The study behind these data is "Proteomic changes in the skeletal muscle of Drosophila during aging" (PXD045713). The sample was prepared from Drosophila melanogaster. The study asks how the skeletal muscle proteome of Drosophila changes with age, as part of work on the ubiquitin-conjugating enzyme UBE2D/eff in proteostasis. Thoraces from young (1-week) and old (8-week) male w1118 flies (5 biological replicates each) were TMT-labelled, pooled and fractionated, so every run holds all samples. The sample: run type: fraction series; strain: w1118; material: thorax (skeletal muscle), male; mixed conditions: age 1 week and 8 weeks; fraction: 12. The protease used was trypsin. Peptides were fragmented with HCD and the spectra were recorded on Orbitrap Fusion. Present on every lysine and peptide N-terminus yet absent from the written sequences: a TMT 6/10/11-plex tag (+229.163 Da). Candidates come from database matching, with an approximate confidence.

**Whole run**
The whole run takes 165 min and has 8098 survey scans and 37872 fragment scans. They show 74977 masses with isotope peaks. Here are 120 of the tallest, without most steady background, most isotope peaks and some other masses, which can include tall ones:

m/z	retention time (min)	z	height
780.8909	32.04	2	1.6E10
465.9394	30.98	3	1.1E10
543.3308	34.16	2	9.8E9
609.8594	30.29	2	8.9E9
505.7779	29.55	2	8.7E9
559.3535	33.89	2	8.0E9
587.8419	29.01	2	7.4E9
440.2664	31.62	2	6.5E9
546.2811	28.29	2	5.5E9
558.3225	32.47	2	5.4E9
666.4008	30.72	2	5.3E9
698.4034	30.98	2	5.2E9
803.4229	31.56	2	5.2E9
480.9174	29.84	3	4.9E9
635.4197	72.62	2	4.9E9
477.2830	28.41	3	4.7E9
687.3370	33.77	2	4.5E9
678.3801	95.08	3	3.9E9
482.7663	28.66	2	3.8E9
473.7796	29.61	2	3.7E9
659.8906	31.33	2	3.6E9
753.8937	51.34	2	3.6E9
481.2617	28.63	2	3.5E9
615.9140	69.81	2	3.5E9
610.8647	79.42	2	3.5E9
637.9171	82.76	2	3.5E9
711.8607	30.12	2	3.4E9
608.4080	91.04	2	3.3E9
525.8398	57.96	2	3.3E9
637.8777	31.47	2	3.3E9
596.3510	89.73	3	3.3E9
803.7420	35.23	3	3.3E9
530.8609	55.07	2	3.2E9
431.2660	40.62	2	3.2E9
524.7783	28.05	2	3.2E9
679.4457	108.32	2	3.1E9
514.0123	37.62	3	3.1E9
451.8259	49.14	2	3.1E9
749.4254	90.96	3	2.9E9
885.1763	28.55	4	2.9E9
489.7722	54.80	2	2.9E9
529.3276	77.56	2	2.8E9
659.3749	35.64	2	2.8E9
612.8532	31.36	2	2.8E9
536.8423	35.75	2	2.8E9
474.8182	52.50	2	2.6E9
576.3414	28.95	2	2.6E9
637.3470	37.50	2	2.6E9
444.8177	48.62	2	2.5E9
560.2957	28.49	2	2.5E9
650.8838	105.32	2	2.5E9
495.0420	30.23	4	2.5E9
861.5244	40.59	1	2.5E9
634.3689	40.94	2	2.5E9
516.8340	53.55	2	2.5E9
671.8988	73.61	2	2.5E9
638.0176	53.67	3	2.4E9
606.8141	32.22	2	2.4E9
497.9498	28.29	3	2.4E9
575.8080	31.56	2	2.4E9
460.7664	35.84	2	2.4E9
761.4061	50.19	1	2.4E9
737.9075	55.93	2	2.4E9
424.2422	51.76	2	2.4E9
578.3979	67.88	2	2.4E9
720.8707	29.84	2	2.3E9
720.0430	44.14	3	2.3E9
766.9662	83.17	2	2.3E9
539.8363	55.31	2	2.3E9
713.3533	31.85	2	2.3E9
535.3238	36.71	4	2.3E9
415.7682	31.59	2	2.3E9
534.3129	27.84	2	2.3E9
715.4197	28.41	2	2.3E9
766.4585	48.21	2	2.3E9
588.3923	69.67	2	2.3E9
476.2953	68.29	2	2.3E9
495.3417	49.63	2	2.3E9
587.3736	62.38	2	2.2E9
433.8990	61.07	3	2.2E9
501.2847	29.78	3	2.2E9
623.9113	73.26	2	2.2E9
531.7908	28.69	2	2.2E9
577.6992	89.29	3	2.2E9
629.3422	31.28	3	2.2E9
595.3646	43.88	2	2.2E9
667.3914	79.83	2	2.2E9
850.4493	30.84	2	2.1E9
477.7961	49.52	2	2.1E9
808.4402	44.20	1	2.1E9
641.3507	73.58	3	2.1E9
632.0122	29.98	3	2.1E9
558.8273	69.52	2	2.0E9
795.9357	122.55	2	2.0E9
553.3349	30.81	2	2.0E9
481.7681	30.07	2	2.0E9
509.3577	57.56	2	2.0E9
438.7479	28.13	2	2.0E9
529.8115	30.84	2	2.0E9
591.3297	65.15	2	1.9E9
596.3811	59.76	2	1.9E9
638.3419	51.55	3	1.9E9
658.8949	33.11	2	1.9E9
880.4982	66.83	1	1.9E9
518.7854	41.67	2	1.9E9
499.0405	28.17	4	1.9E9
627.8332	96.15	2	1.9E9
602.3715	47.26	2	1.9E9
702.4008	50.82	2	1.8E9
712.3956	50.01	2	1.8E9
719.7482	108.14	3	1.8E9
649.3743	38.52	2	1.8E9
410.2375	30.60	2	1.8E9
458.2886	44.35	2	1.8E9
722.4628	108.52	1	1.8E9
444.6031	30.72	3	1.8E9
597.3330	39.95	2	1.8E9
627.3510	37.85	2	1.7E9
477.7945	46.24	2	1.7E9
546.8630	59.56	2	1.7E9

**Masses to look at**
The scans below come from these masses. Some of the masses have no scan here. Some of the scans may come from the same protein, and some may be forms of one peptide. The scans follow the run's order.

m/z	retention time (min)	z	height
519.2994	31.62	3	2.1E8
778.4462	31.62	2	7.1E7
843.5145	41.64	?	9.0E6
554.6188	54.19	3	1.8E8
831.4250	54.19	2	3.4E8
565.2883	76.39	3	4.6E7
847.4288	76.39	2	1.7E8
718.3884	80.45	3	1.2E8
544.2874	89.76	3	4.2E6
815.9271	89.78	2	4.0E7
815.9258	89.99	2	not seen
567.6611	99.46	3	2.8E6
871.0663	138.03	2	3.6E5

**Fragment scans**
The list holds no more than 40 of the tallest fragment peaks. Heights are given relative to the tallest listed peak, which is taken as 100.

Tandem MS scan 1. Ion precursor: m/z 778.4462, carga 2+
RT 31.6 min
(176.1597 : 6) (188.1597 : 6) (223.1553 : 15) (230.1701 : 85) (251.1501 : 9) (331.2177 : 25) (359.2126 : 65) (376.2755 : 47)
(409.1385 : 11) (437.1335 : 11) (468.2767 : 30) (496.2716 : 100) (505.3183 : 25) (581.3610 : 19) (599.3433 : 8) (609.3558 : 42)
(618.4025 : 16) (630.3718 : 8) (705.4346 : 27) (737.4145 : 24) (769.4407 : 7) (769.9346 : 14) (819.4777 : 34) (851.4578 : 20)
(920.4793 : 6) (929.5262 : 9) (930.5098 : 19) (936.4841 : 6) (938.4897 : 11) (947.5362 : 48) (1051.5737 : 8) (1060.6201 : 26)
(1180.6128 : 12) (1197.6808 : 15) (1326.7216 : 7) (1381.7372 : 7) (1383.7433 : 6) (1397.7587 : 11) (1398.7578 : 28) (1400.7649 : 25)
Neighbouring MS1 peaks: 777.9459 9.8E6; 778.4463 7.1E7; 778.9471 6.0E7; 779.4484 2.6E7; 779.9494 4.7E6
Suggested sequence: EHIQNSLEK, probability 99%
Peaks accounted for: {"y1": 376.2755, "y2": 505.3183, "y3": 618.4025, "y4": 705.4346, "y5": 819.4777, "y6": 947.5362, "y7": 1060.6201, "y8": 1197.6808, "y8^2": 599.3433, "b1": 359.2126, "b2": 496.2716, "b3": 609.3558, "b4": 737.4145, "b5": 851.4578, "b6": 938.4897, "b7": 1051.5737, "b8": 1180.6128, "y6-H2O": 929.5262, "y6-NH3": 930.5098, "b6-H2O": 920.4793, "a1": 331.2177, "a2": 468.2767, "a3": 581.3610, "parent-H2O^2": 769.4407, "parent-NH3^2": 769.9346, "internal HI-CO": 223.1553, "internal HI": 251.1501, "intact tag": 230.1701}

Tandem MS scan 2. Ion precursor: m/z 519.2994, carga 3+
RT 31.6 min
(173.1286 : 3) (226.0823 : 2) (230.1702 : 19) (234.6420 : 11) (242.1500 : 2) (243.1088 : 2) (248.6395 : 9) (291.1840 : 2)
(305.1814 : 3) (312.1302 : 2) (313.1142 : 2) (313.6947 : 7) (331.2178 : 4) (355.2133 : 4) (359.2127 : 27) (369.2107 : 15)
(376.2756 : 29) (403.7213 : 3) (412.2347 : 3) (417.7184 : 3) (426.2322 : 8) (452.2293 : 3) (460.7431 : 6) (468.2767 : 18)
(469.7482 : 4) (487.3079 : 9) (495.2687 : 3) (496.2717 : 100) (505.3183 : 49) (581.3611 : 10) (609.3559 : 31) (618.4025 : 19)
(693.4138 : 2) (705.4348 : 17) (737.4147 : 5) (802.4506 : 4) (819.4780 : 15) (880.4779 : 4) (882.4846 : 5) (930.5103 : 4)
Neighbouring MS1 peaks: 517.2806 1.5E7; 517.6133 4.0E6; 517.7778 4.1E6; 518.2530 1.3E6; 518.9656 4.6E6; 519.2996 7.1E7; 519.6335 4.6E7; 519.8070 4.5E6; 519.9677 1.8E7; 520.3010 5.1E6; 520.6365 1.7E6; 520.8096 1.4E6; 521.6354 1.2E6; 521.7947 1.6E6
The same neutral mass as scan 1, in a different charge state and at about the same time. Recurring here: scan 1's b2, b3, b4, y1, y2, y3, y4 and y5.
Suggested sequence: EHIQNSLEK, probability 99%
Peaks accounted for: {"y1": 376.2756, "y2": 505.3183, "y3": 618.4025, "y4": 705.4348, "y5": 819.4780, "b1": 359.2127, "b2": 496.2717, "b2^2": 248.6395, "b3": 609.3559, "b3^2": 305.1814, "b4": 737.4147, "b4^2": 369.2107, "b5^2": 426.2322, "b6^2": 469.7482, "y2-H2O": 487.3079, "y5-NH3": 802.4506, "y6-NH3": 930.5103, "b5-NH3^2": 417.7184, "b6-H2O^2": 460.7431, "a1": 331.2178, "a2": 468.2767, "a3": 581.3611, "internal IQ": 242.1500, "internal QN": 243.1088, "intact tag": 230.1702}

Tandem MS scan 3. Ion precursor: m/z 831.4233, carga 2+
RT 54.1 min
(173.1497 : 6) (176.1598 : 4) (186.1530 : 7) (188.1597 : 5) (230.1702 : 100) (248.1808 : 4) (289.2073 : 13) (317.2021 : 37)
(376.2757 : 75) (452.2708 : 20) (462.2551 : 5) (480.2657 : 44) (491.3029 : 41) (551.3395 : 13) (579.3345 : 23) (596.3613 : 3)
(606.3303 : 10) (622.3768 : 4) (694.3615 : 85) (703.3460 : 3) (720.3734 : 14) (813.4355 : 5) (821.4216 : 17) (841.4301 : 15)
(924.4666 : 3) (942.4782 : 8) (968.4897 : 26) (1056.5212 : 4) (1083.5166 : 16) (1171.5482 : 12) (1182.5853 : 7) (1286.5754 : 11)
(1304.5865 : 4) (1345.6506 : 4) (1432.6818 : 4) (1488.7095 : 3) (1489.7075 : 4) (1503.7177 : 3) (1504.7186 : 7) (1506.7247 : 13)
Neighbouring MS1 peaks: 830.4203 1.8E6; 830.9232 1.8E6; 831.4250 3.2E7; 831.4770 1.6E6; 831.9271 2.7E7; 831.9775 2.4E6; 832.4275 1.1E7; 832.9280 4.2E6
Suggested sequence: SYVDFTNDDK, probability 99%
Peaks accounted for: {"y1": 376.2757, "y2": 491.3029, "y3": 606.3303, "y4": 720.3734, "y5": 821.4216, "y6": 968.4897, "y7": 1083.5166, "y8": 1182.5853, "y9": 1345.6506, "b1": 317.2021, "b2": 480.2657, "b3": 579.3345, "b4": 694.3615, "b5": 841.4301, "b6": 942.4782, "b7": 1056.5212, "b8": 1171.5482, "b9": 1286.5754, "y4-NH3": 703.3460, "b2-H2O": 462.2551, "b6-H2O": 924.4666, "a1": 289.2073, "a2": 452.2708, "a3": 551.3395, "a5": 813.4355, "intact tag": 230.1702}

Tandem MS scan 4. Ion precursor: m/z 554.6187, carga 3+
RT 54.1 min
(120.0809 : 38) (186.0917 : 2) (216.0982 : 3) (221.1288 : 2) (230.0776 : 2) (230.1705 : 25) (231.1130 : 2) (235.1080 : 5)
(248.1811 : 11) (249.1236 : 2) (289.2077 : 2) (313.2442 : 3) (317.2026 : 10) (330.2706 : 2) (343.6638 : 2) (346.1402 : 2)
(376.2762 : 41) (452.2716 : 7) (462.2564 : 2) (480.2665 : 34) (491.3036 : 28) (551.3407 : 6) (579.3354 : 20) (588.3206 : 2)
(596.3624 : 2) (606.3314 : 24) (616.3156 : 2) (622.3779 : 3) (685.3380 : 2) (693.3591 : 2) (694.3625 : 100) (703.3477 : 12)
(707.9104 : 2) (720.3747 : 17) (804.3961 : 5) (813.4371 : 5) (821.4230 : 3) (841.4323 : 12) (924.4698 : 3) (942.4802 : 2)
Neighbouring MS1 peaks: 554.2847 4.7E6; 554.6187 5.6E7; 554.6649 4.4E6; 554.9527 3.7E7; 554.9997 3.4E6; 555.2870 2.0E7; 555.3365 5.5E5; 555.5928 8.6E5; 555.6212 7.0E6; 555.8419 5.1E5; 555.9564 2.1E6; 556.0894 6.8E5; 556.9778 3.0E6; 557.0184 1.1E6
The same neutral mass as scan 3, in a different charge state and at about the same time. Recurring here: scan 3's b4, b5, b6, y1, y2, y3, y4 and y5.
Suggested sequence: SYVDFTNDDK, probability 99%
Peaks accounted for: {"y1": 376.2762, "y2": 491.3036, "y3": 606.3314, "y4": 720.3747, "y5": 821.4230, "b1": 317.2026, "b2": 480.2665, "b3": 579.3354, "b4": 694.3625, "b5": 841.4323, "b6": 942.4802, "y3-H2O": 588.3206, "y4-NH3": 703.3477, "y5-NH3": 804.3961, "b2-H2O": 462.2564, "b6-H2O": 924.4698, "a1": 289.2077, "a2": 452.2716, "a3": 551.3407, "a5": 813.4371, "internal TN": 216.0982, "internal FT-CO": 221.1288, "internal ND": 230.0776, "internal FT-H2O": 231.1130, "internal FT": 249.1236, "imm F": 120.0809, "intact tag": 230.1705}

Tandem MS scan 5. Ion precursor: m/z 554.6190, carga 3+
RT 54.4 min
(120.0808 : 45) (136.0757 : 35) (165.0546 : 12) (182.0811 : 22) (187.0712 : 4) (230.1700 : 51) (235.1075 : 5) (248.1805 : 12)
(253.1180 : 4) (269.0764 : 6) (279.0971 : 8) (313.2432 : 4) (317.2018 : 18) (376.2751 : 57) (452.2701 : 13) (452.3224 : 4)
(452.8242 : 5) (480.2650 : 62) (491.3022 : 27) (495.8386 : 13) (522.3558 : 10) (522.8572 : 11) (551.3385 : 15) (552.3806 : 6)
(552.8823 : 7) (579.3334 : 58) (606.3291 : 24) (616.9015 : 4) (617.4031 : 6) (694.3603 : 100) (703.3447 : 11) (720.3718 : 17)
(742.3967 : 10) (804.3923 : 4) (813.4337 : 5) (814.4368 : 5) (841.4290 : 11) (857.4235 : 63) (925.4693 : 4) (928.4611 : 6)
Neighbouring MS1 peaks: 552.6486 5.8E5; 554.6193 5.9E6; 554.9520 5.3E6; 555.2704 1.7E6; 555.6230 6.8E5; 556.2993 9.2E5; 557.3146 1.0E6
The same precursor as scan 4 and at about the same time. The peaks in common include scan 4's b2, b3, b4, b5, y1, y2, y3 and y4.
Suggested sequence: SYVDFTNDDK, probability 99%
Peaks accounted for: {"y1": 376.2751, "y2": 491.3022, "y3": 606.3291, "y4": 720.3718, "b1": 317.2018, "b2": 480.2650, "b3": 579.3334, "b4": 694.3603, "b5": 841.4290, "y4-NH3": 703.3447, "y5-NH3": 804.3923, "a2": 452.2701, "a3": 551.3385, "a5": 813.4337, "imm F": 120.0808, "imm Y": 136.0757, "intact tag": 230.1700}

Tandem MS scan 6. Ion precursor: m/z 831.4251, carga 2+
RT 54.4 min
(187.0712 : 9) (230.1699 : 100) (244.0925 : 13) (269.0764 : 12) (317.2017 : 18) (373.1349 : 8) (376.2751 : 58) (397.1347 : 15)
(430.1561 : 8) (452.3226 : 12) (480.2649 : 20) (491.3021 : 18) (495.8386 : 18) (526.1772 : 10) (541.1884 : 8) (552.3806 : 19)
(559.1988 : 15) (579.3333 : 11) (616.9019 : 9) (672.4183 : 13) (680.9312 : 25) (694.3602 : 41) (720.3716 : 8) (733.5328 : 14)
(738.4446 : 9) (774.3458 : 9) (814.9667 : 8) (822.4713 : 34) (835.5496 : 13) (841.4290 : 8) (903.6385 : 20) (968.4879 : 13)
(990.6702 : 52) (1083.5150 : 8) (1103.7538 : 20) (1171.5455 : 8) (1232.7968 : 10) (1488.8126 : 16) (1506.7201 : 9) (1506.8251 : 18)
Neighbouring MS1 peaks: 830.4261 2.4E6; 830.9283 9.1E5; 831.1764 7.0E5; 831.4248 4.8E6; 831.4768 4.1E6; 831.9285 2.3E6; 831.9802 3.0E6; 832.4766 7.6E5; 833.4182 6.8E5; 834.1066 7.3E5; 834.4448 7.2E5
Same neutral mass as scan 5, in a different charge state and at about the same time. Recurring here: that scan's b1, b2, b3, b4, b5, y1, y2 and y4.
Suggested sequence: SYVDFTNDDK, probability 99%
Peaks accounted for: {"y1": 376.2751, "y2": 491.3021, "y4": 720.3716, "y6": 968.4879, "y7": 1083.5150, "b1": 317.2017, "b2": 480.2649, "b3": 579.3333, "b4": 694.3602, "b5": 841.4290, "b8": 1171.5455, "intact tag": 230.1699}

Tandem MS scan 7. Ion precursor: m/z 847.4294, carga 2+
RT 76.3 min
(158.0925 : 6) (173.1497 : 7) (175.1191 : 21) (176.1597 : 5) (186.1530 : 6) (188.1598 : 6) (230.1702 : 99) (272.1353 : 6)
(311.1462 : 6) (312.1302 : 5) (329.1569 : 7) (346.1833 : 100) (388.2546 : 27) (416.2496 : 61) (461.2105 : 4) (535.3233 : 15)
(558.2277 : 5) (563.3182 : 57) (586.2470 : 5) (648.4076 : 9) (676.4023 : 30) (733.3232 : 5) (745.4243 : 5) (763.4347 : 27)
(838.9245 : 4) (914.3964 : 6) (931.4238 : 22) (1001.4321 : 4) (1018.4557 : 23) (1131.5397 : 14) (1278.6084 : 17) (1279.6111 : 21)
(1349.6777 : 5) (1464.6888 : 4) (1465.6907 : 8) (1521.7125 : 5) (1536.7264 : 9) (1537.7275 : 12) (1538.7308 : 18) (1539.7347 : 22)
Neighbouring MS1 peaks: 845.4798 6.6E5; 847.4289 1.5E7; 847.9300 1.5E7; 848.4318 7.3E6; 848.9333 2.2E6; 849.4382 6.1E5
Suggested sequence: WFISPTGTNDGNR, probability 99%
Peaks accounted for: {"y1": 175.1191, "y3": 346.1833, "y4": 461.2105, "y7": 733.3232, "y9": 931.4238, "y10": 1018.4557, "y11": 1131.5397, "y12": 1278.6084, "b1": 416.2496, "b2": 563.3182, "b3": 676.4023, "b4": 763.4347, "y1-NH3": 158.0925, "y2-NH3": 272.1353, "y3-NH3": 329.1569, "y5-NH3": 558.2277, "y9-NH3": 914.3964, "y10-NH3": 1001.4321, "b4-H2O": 745.4243, "a1": 388.2546, "a2": 535.3233, "a3": 648.4076, "internal PTGTND": 586.2470, "intact tag": 230.1702, "y12+i": 1279.6111}

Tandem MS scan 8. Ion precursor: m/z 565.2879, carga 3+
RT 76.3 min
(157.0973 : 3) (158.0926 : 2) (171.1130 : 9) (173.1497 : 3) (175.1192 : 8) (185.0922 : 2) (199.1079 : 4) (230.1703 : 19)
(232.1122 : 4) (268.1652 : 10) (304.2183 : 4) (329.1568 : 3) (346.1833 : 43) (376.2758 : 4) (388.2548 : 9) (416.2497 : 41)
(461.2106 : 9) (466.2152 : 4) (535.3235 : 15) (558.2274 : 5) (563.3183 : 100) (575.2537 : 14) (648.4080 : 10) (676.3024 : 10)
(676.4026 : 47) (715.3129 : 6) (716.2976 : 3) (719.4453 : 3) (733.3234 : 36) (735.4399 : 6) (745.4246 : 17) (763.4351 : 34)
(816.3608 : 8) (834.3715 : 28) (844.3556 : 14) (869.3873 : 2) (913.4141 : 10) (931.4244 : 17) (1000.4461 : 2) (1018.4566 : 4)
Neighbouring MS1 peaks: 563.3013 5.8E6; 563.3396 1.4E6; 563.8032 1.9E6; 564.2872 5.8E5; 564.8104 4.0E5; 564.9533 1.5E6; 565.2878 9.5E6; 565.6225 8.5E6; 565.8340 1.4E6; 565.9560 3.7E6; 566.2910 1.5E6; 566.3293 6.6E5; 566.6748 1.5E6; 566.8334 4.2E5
The same neutral mass as scan 7, at another charge and at about the same time. The peaks in common include scan 7's b3, b4, y1, y3, y4, y7, y9 and y10.
Suggested sequence: WFISPTGTNDGNR, probability 99%
Peaks accounted for: {"y1": 175.1192, "y3": 346.1833, "y4": 461.2106, "y5": 575.2537, "y6": 676.3024, "y7": 733.3234, "y8": 834.3715, "y9": 931.4244, "y9^2": 466.2152, "y10": 1018.4566, "b1": 416.2497, "b2": 563.3183, "b3": 676.4026, "b4": 763.4351, "y1-NH3": 158.0926, "y3-NH3": 329.1568, "y5-NH3": 558.2274, "y7-H2O": 715.3129, "y7-NH3": 716.2976, "y8-H2O": 816.3608, "y9-H2O": 913.4141, "y10-H2O": 1000.4461, "b4-H2O": 745.4246, "a1": 388.2548, "a2": 535.3235, "a3": 648.4080, "a4": 735.4399, "internal SP-CO": 157.0973, "internal PT-CO": 171.1130, "internal SP": 185.0922, "internal PT": 199.1079, "intact tag": 230.1703}

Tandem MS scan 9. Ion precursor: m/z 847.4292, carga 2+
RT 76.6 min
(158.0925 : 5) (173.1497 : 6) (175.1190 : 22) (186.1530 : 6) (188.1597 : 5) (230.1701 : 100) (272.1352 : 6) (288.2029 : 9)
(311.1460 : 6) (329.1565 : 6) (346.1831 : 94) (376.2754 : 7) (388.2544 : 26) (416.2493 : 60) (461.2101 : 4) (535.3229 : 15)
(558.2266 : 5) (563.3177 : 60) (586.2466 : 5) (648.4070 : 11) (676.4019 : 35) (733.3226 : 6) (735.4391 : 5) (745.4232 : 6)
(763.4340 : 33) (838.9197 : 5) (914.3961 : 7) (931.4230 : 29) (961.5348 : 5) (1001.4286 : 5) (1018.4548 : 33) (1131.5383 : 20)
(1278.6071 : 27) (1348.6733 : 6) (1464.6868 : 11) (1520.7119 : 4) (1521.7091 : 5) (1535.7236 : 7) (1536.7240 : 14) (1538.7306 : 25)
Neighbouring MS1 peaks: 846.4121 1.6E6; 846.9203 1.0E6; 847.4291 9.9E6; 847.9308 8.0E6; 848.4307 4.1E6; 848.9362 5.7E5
Same precursor as scan 7 and at about the same time. Recurring here: that scan's y1, y3, y4, y7, y9, y10, y11 and y12.
Suggested sequence: WFISPTGTNDGNR, probability 99%
Peaks accounted for: {"y1": 175.1190, "y3": 346.1831, "y4": 461.2101, "y7": 733.3226, "y9": 931.4230, "y10": 1018.4548, "y11": 1131.5383, "y12": 1278.6071, "b1": 416.2493, "b2": 563.3177, "b3": 676.4019, "b4": 763.4340, "b6": 961.5348, "b10": 1348.6733, "y1-NH3": 158.0925, "y2-NH3": 272.1352, "y3-NH3": 329.1565, "y5-NH3": 558.2266, "y9-NH3": 914.3961, "y10-NH3": 1001.4286, "b4-H2O": 745.4232, "a1": 388.2544, "a2": 535.3229, "a3": 648.4070, "a4": 735.4391, "parent-NH3^2": 838.9197, "internal PTGTND": 586.2466, "intact tag": 230.1701}

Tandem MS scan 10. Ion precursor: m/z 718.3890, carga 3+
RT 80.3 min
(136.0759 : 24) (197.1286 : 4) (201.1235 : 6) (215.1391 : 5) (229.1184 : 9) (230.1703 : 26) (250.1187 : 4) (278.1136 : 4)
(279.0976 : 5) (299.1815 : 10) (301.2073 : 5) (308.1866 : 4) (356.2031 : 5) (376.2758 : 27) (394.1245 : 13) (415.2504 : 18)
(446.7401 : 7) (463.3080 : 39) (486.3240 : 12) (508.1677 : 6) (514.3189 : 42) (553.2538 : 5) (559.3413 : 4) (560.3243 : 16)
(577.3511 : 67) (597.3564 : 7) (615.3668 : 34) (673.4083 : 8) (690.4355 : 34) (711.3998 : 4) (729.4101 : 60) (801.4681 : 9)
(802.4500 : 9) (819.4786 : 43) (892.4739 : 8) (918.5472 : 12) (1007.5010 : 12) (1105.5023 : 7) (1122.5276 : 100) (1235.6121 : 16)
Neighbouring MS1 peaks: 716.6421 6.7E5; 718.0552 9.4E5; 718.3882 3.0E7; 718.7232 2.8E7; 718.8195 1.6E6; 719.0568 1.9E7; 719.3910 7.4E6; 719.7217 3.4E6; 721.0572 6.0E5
Suggested sequence: ANVTNYDDLVELNSK, probability 99%
Peaks accounted for: {"y1": 376.2758, "y2": 463.3080, "y3": 577.3511, "y4": 690.4355, "y5": 819.4786, "y6": 918.5472, "b1": 301.2073, "b2": 415.2504, "b3": 514.3189, "b4": 615.3668, "b5": 729.4101, "b6": 892.4739, "b7": 1007.5010, "b8": 1122.5276, "b9": 1235.6121, "y3-H2O": 559.3413, "y3-NH3": 560.3243, "y4-NH3": 673.4083, "y5-H2O": 801.4681, "y5-NH3": 802.4500, "b4-H2O": 597.3564, "b5-H2O": 711.3998, "b8-NH3": 1105.5023, "a3": 486.3240, "internal VT": 201.1235, "internal DL": 229.1184, "internal NY-CO": 250.1187, "internal NY": 278.1136, "internal YD": 279.0976, "internal YDD": 394.1245, "internal NYDD": 508.1677, "imm Y": 136.0759, "intact tag": 230.1703}

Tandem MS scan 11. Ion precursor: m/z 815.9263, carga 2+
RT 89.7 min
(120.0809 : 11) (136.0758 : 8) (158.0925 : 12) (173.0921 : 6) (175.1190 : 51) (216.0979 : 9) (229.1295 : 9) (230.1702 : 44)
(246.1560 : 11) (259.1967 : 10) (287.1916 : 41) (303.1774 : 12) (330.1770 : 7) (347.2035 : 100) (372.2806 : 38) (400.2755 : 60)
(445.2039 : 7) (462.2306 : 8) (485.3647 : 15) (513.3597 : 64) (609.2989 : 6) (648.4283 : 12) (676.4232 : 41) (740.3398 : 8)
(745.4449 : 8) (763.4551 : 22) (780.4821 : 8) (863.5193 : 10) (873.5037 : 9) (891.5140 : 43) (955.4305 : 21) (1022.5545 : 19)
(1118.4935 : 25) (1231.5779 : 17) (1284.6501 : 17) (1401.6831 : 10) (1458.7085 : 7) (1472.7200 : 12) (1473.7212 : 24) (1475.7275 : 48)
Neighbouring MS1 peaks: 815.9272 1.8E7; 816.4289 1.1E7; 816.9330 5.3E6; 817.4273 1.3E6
Suggested sequence: GLLYSQMFDTAR, probability 99%
Peaks accounted for: {"y1": 175.1190, "y2": 246.1560, "y3": 347.2035, "y4": 462.2306, "y5": 609.2989, "y6": 740.3398, "y8": 955.4305, "y9": 1118.4935, "y10": 1231.5779, "b1": 287.1916, "b2": 400.2755, "b3": 513.3597, "b4": 676.4232, "b5": 763.4551, "b6": 891.5140, "b7": 1022.5545, "b9": 1284.6501, "y1-NH3": 158.0925, "y2-NH3": 229.1295, "y3-NH3": 330.1770, "y4-NH3": 445.2039, "b5-H2O": 745.4449, "b6-H2O": 873.5037, "a1": 259.1967, "a2": 372.2806, "a3": 485.3647, "a4": 648.4283, "a6": 863.5193, "internal TA": 173.0921, "internal SQ": 216.0979, "imm F": 120.0809, "imm Y": 136.0758, "intact tag": 230.1702}

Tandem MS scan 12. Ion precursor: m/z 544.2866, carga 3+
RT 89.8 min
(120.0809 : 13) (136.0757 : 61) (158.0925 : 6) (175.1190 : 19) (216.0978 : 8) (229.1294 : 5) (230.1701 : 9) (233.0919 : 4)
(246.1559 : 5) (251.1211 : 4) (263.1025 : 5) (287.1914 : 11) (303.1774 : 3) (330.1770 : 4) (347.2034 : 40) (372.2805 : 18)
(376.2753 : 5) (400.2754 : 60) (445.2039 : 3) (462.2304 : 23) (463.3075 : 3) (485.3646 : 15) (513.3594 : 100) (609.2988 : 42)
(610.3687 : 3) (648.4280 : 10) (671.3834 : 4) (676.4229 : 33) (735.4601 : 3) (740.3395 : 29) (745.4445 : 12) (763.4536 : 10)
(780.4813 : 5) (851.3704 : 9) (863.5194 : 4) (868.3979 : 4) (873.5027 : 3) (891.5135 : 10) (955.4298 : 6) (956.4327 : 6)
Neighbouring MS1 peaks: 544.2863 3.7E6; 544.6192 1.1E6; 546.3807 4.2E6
The same neutral mass as scan 11, in a different charge state and at about the same time. Shared peaks include scan 11's b6, y1, y2, y3, y4, y5, y6 and y8.
Suggested sequence: GLLYSQMFDTAR, probability 99%
Peaks accounted for: {"y1": 175.1190, "y2": 246.1559, "y3": 347.2034, "y4": 462.2304, "y5": 609.2988, "y6": 740.3395, "y7": 868.3979, "y8": 955.4298, "b1": 287.1914, "b2": 400.2754, "b3": 513.3594, "b4": 676.4229, "b5": 763.4536, "b6": 891.5135, "y1-NH3": 158.0925, "y2-NH3": 229.1294, "y3-NH3": 330.1770, "y4-NH3": 445.2039, "y7-NH3": 851.3704, "b5-H2O": 745.4445, "b6-H2O": 873.5027, "a2": 372.2805, "a3": 485.3646, "a4": 648.4280, "a5": 735.4601, "a6": 863.5194, "internal SQ": 216.0978, "internal FD": 263.1025, "imm F": 120.0809, "imm Y": 136.0757, "intact tag": 230.1701, "y8+i": 956.4327}

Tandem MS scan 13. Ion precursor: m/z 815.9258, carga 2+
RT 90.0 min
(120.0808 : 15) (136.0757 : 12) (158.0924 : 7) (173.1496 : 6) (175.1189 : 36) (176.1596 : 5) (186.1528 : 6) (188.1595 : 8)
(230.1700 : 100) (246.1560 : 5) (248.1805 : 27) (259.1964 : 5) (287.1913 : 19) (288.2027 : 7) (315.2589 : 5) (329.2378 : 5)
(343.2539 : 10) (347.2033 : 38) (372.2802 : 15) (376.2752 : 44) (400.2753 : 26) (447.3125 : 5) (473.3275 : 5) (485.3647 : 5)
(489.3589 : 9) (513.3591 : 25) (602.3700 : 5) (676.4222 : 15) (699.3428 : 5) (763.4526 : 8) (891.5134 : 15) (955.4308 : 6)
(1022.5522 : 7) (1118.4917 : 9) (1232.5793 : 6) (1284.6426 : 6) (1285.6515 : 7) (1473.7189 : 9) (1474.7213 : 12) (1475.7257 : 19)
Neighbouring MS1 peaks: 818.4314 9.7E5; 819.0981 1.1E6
Same neutral mass as scan 12, at another charge and at about the same time. Recurring here: scan 12's b3, b4, b5, b6, y1, y2, y3 and y8.
Suggested sequence: GLLYSQMFDTAR, probability 99%
Peaks accounted for: {"y1": 175.1189, "y2": 246.1560, "y3": 347.2033, "y8": 955.4308, "y9": 1118.4917, "b1": 287.1913, "b2": 400.2753, "b3": 513.3591, "b4": 676.4222, "b5": 763.4526, "b6": 891.5134, "b7": 1022.5522, "b9": 1284.6426, "y1-NH3": 158.0924, "a1": 259.1964, "a2": 372.2802, "a3": 485.3647, "imm F": 120.0808, "imm Y": 136.0757, "intact tag": 230.1700, "b9+i": 1285.6515}

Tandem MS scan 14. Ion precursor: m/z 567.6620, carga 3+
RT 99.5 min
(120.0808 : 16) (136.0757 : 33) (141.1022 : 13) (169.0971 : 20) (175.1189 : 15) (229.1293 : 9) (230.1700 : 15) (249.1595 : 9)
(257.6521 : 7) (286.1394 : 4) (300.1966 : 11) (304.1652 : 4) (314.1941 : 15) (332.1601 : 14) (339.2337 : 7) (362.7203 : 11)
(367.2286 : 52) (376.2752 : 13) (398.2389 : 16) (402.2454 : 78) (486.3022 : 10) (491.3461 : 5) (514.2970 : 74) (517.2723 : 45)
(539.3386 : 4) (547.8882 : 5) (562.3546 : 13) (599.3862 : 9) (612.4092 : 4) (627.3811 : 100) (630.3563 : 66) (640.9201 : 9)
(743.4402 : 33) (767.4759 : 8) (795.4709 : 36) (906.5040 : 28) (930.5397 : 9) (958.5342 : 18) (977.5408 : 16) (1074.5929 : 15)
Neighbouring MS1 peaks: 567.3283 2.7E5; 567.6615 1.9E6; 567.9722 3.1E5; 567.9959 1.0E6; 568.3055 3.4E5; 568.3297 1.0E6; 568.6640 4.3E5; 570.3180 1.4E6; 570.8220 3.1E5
Suggested sequence: HFLPAYILDGVAR, probability 99%
Peaks accounted for: {"y1": 175.1189, "y4": 402.2454, "y5": 517.2723, "y6": 630.3563, "y7": 743.4402, "y8": 906.5040, "y9": 977.5408, "y10": 1074.5929, "b1": 367.2286, "b2": 514.2970, "b2^2": 257.6521, "b3": 627.3811, "b3^2": 314.1941, "b4^2": 362.7203, "b5": 795.4709, "b5^2": 398.2389, "b6": 958.5342, "y2-NH3": 229.1293, "a1": 339.2337, "a2": 486.3022, "a3": 599.3862, "a5": 767.4759, "a6": 930.5397, "internal PA-CO": 141.1022, "internal PA": 169.0971, "internal LDG": 286.1394, "internal PAY": 332.1601, "imm F": 120.0808, "imm Y": 136.0757, "intact tag": 230.1700}

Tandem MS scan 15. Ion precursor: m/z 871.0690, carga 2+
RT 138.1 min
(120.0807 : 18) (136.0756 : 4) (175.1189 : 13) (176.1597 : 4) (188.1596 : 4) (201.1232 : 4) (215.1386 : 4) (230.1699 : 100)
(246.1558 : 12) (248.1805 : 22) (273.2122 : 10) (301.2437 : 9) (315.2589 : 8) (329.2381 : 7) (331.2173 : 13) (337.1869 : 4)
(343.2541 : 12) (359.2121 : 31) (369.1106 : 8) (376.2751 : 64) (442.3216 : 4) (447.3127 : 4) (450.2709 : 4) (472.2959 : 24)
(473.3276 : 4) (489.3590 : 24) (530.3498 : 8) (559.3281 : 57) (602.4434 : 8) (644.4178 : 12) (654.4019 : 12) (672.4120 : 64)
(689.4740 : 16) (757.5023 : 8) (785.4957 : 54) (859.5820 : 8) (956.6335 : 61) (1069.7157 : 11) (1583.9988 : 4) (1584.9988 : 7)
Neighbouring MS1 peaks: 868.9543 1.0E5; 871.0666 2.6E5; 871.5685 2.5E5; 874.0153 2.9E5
Suggested sequence: ELSLLPGISIIK, probability 99%
Peaks accounted for: {"y1": 376.2751, "y2": 489.3590, "y3": 602.4434, "y4": 689.4740, "y6": 859.5820, "y7": 956.6335, "y8": 1069.7157, "b1": 359.2121, "b2": 472.2959, "b3": 559.3281, "b4": 672.4120, "b5": 785.4957, "b4-H2O": 654.4019, "a1": 331.2173, "a4": 644.4178, "a5": 757.5023, "internal LS": 201.1232, "intact tag": 230.1699}

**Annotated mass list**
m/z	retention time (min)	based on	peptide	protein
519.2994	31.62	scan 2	EHIQNSLEK	eEF1delta
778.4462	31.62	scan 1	EHIQNSLEK	eEF1delta
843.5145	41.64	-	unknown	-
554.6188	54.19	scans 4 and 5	SYVDFTNDDK	Treh
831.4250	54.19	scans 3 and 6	SYVDFTNDDK	Treh
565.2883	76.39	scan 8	WFISPTGTNDGNR	Treh
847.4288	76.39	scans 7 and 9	WFISPTGTNDGNR	Treh
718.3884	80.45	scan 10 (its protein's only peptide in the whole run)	ANVTNYDDLVELNSK	Short-chain dehydrogenase/reductase 3 (Q9VCS2) (rests on one peptide)
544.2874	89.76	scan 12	GLLYSQMFDTAR	Treh
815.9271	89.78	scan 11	GLLYSQMFDTAR	Treh
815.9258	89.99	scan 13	GLLYSQMFDTAR	Treh
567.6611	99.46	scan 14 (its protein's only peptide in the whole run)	HFLPAYILDGVAR	CG5065 (rests on one peptide)
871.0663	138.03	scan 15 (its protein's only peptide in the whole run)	ELSLLPGISIIK	l(3)mbt (rests on one peptide)

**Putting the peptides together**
- Scans 3, 4, 5, 6, 7, 8, 9, 11, 12 and 13: 3 peptides of Trehalase (Treh, Q9W2M2). These scans cover residues 208-219, 258-267 and 348-360 of its 596 residues.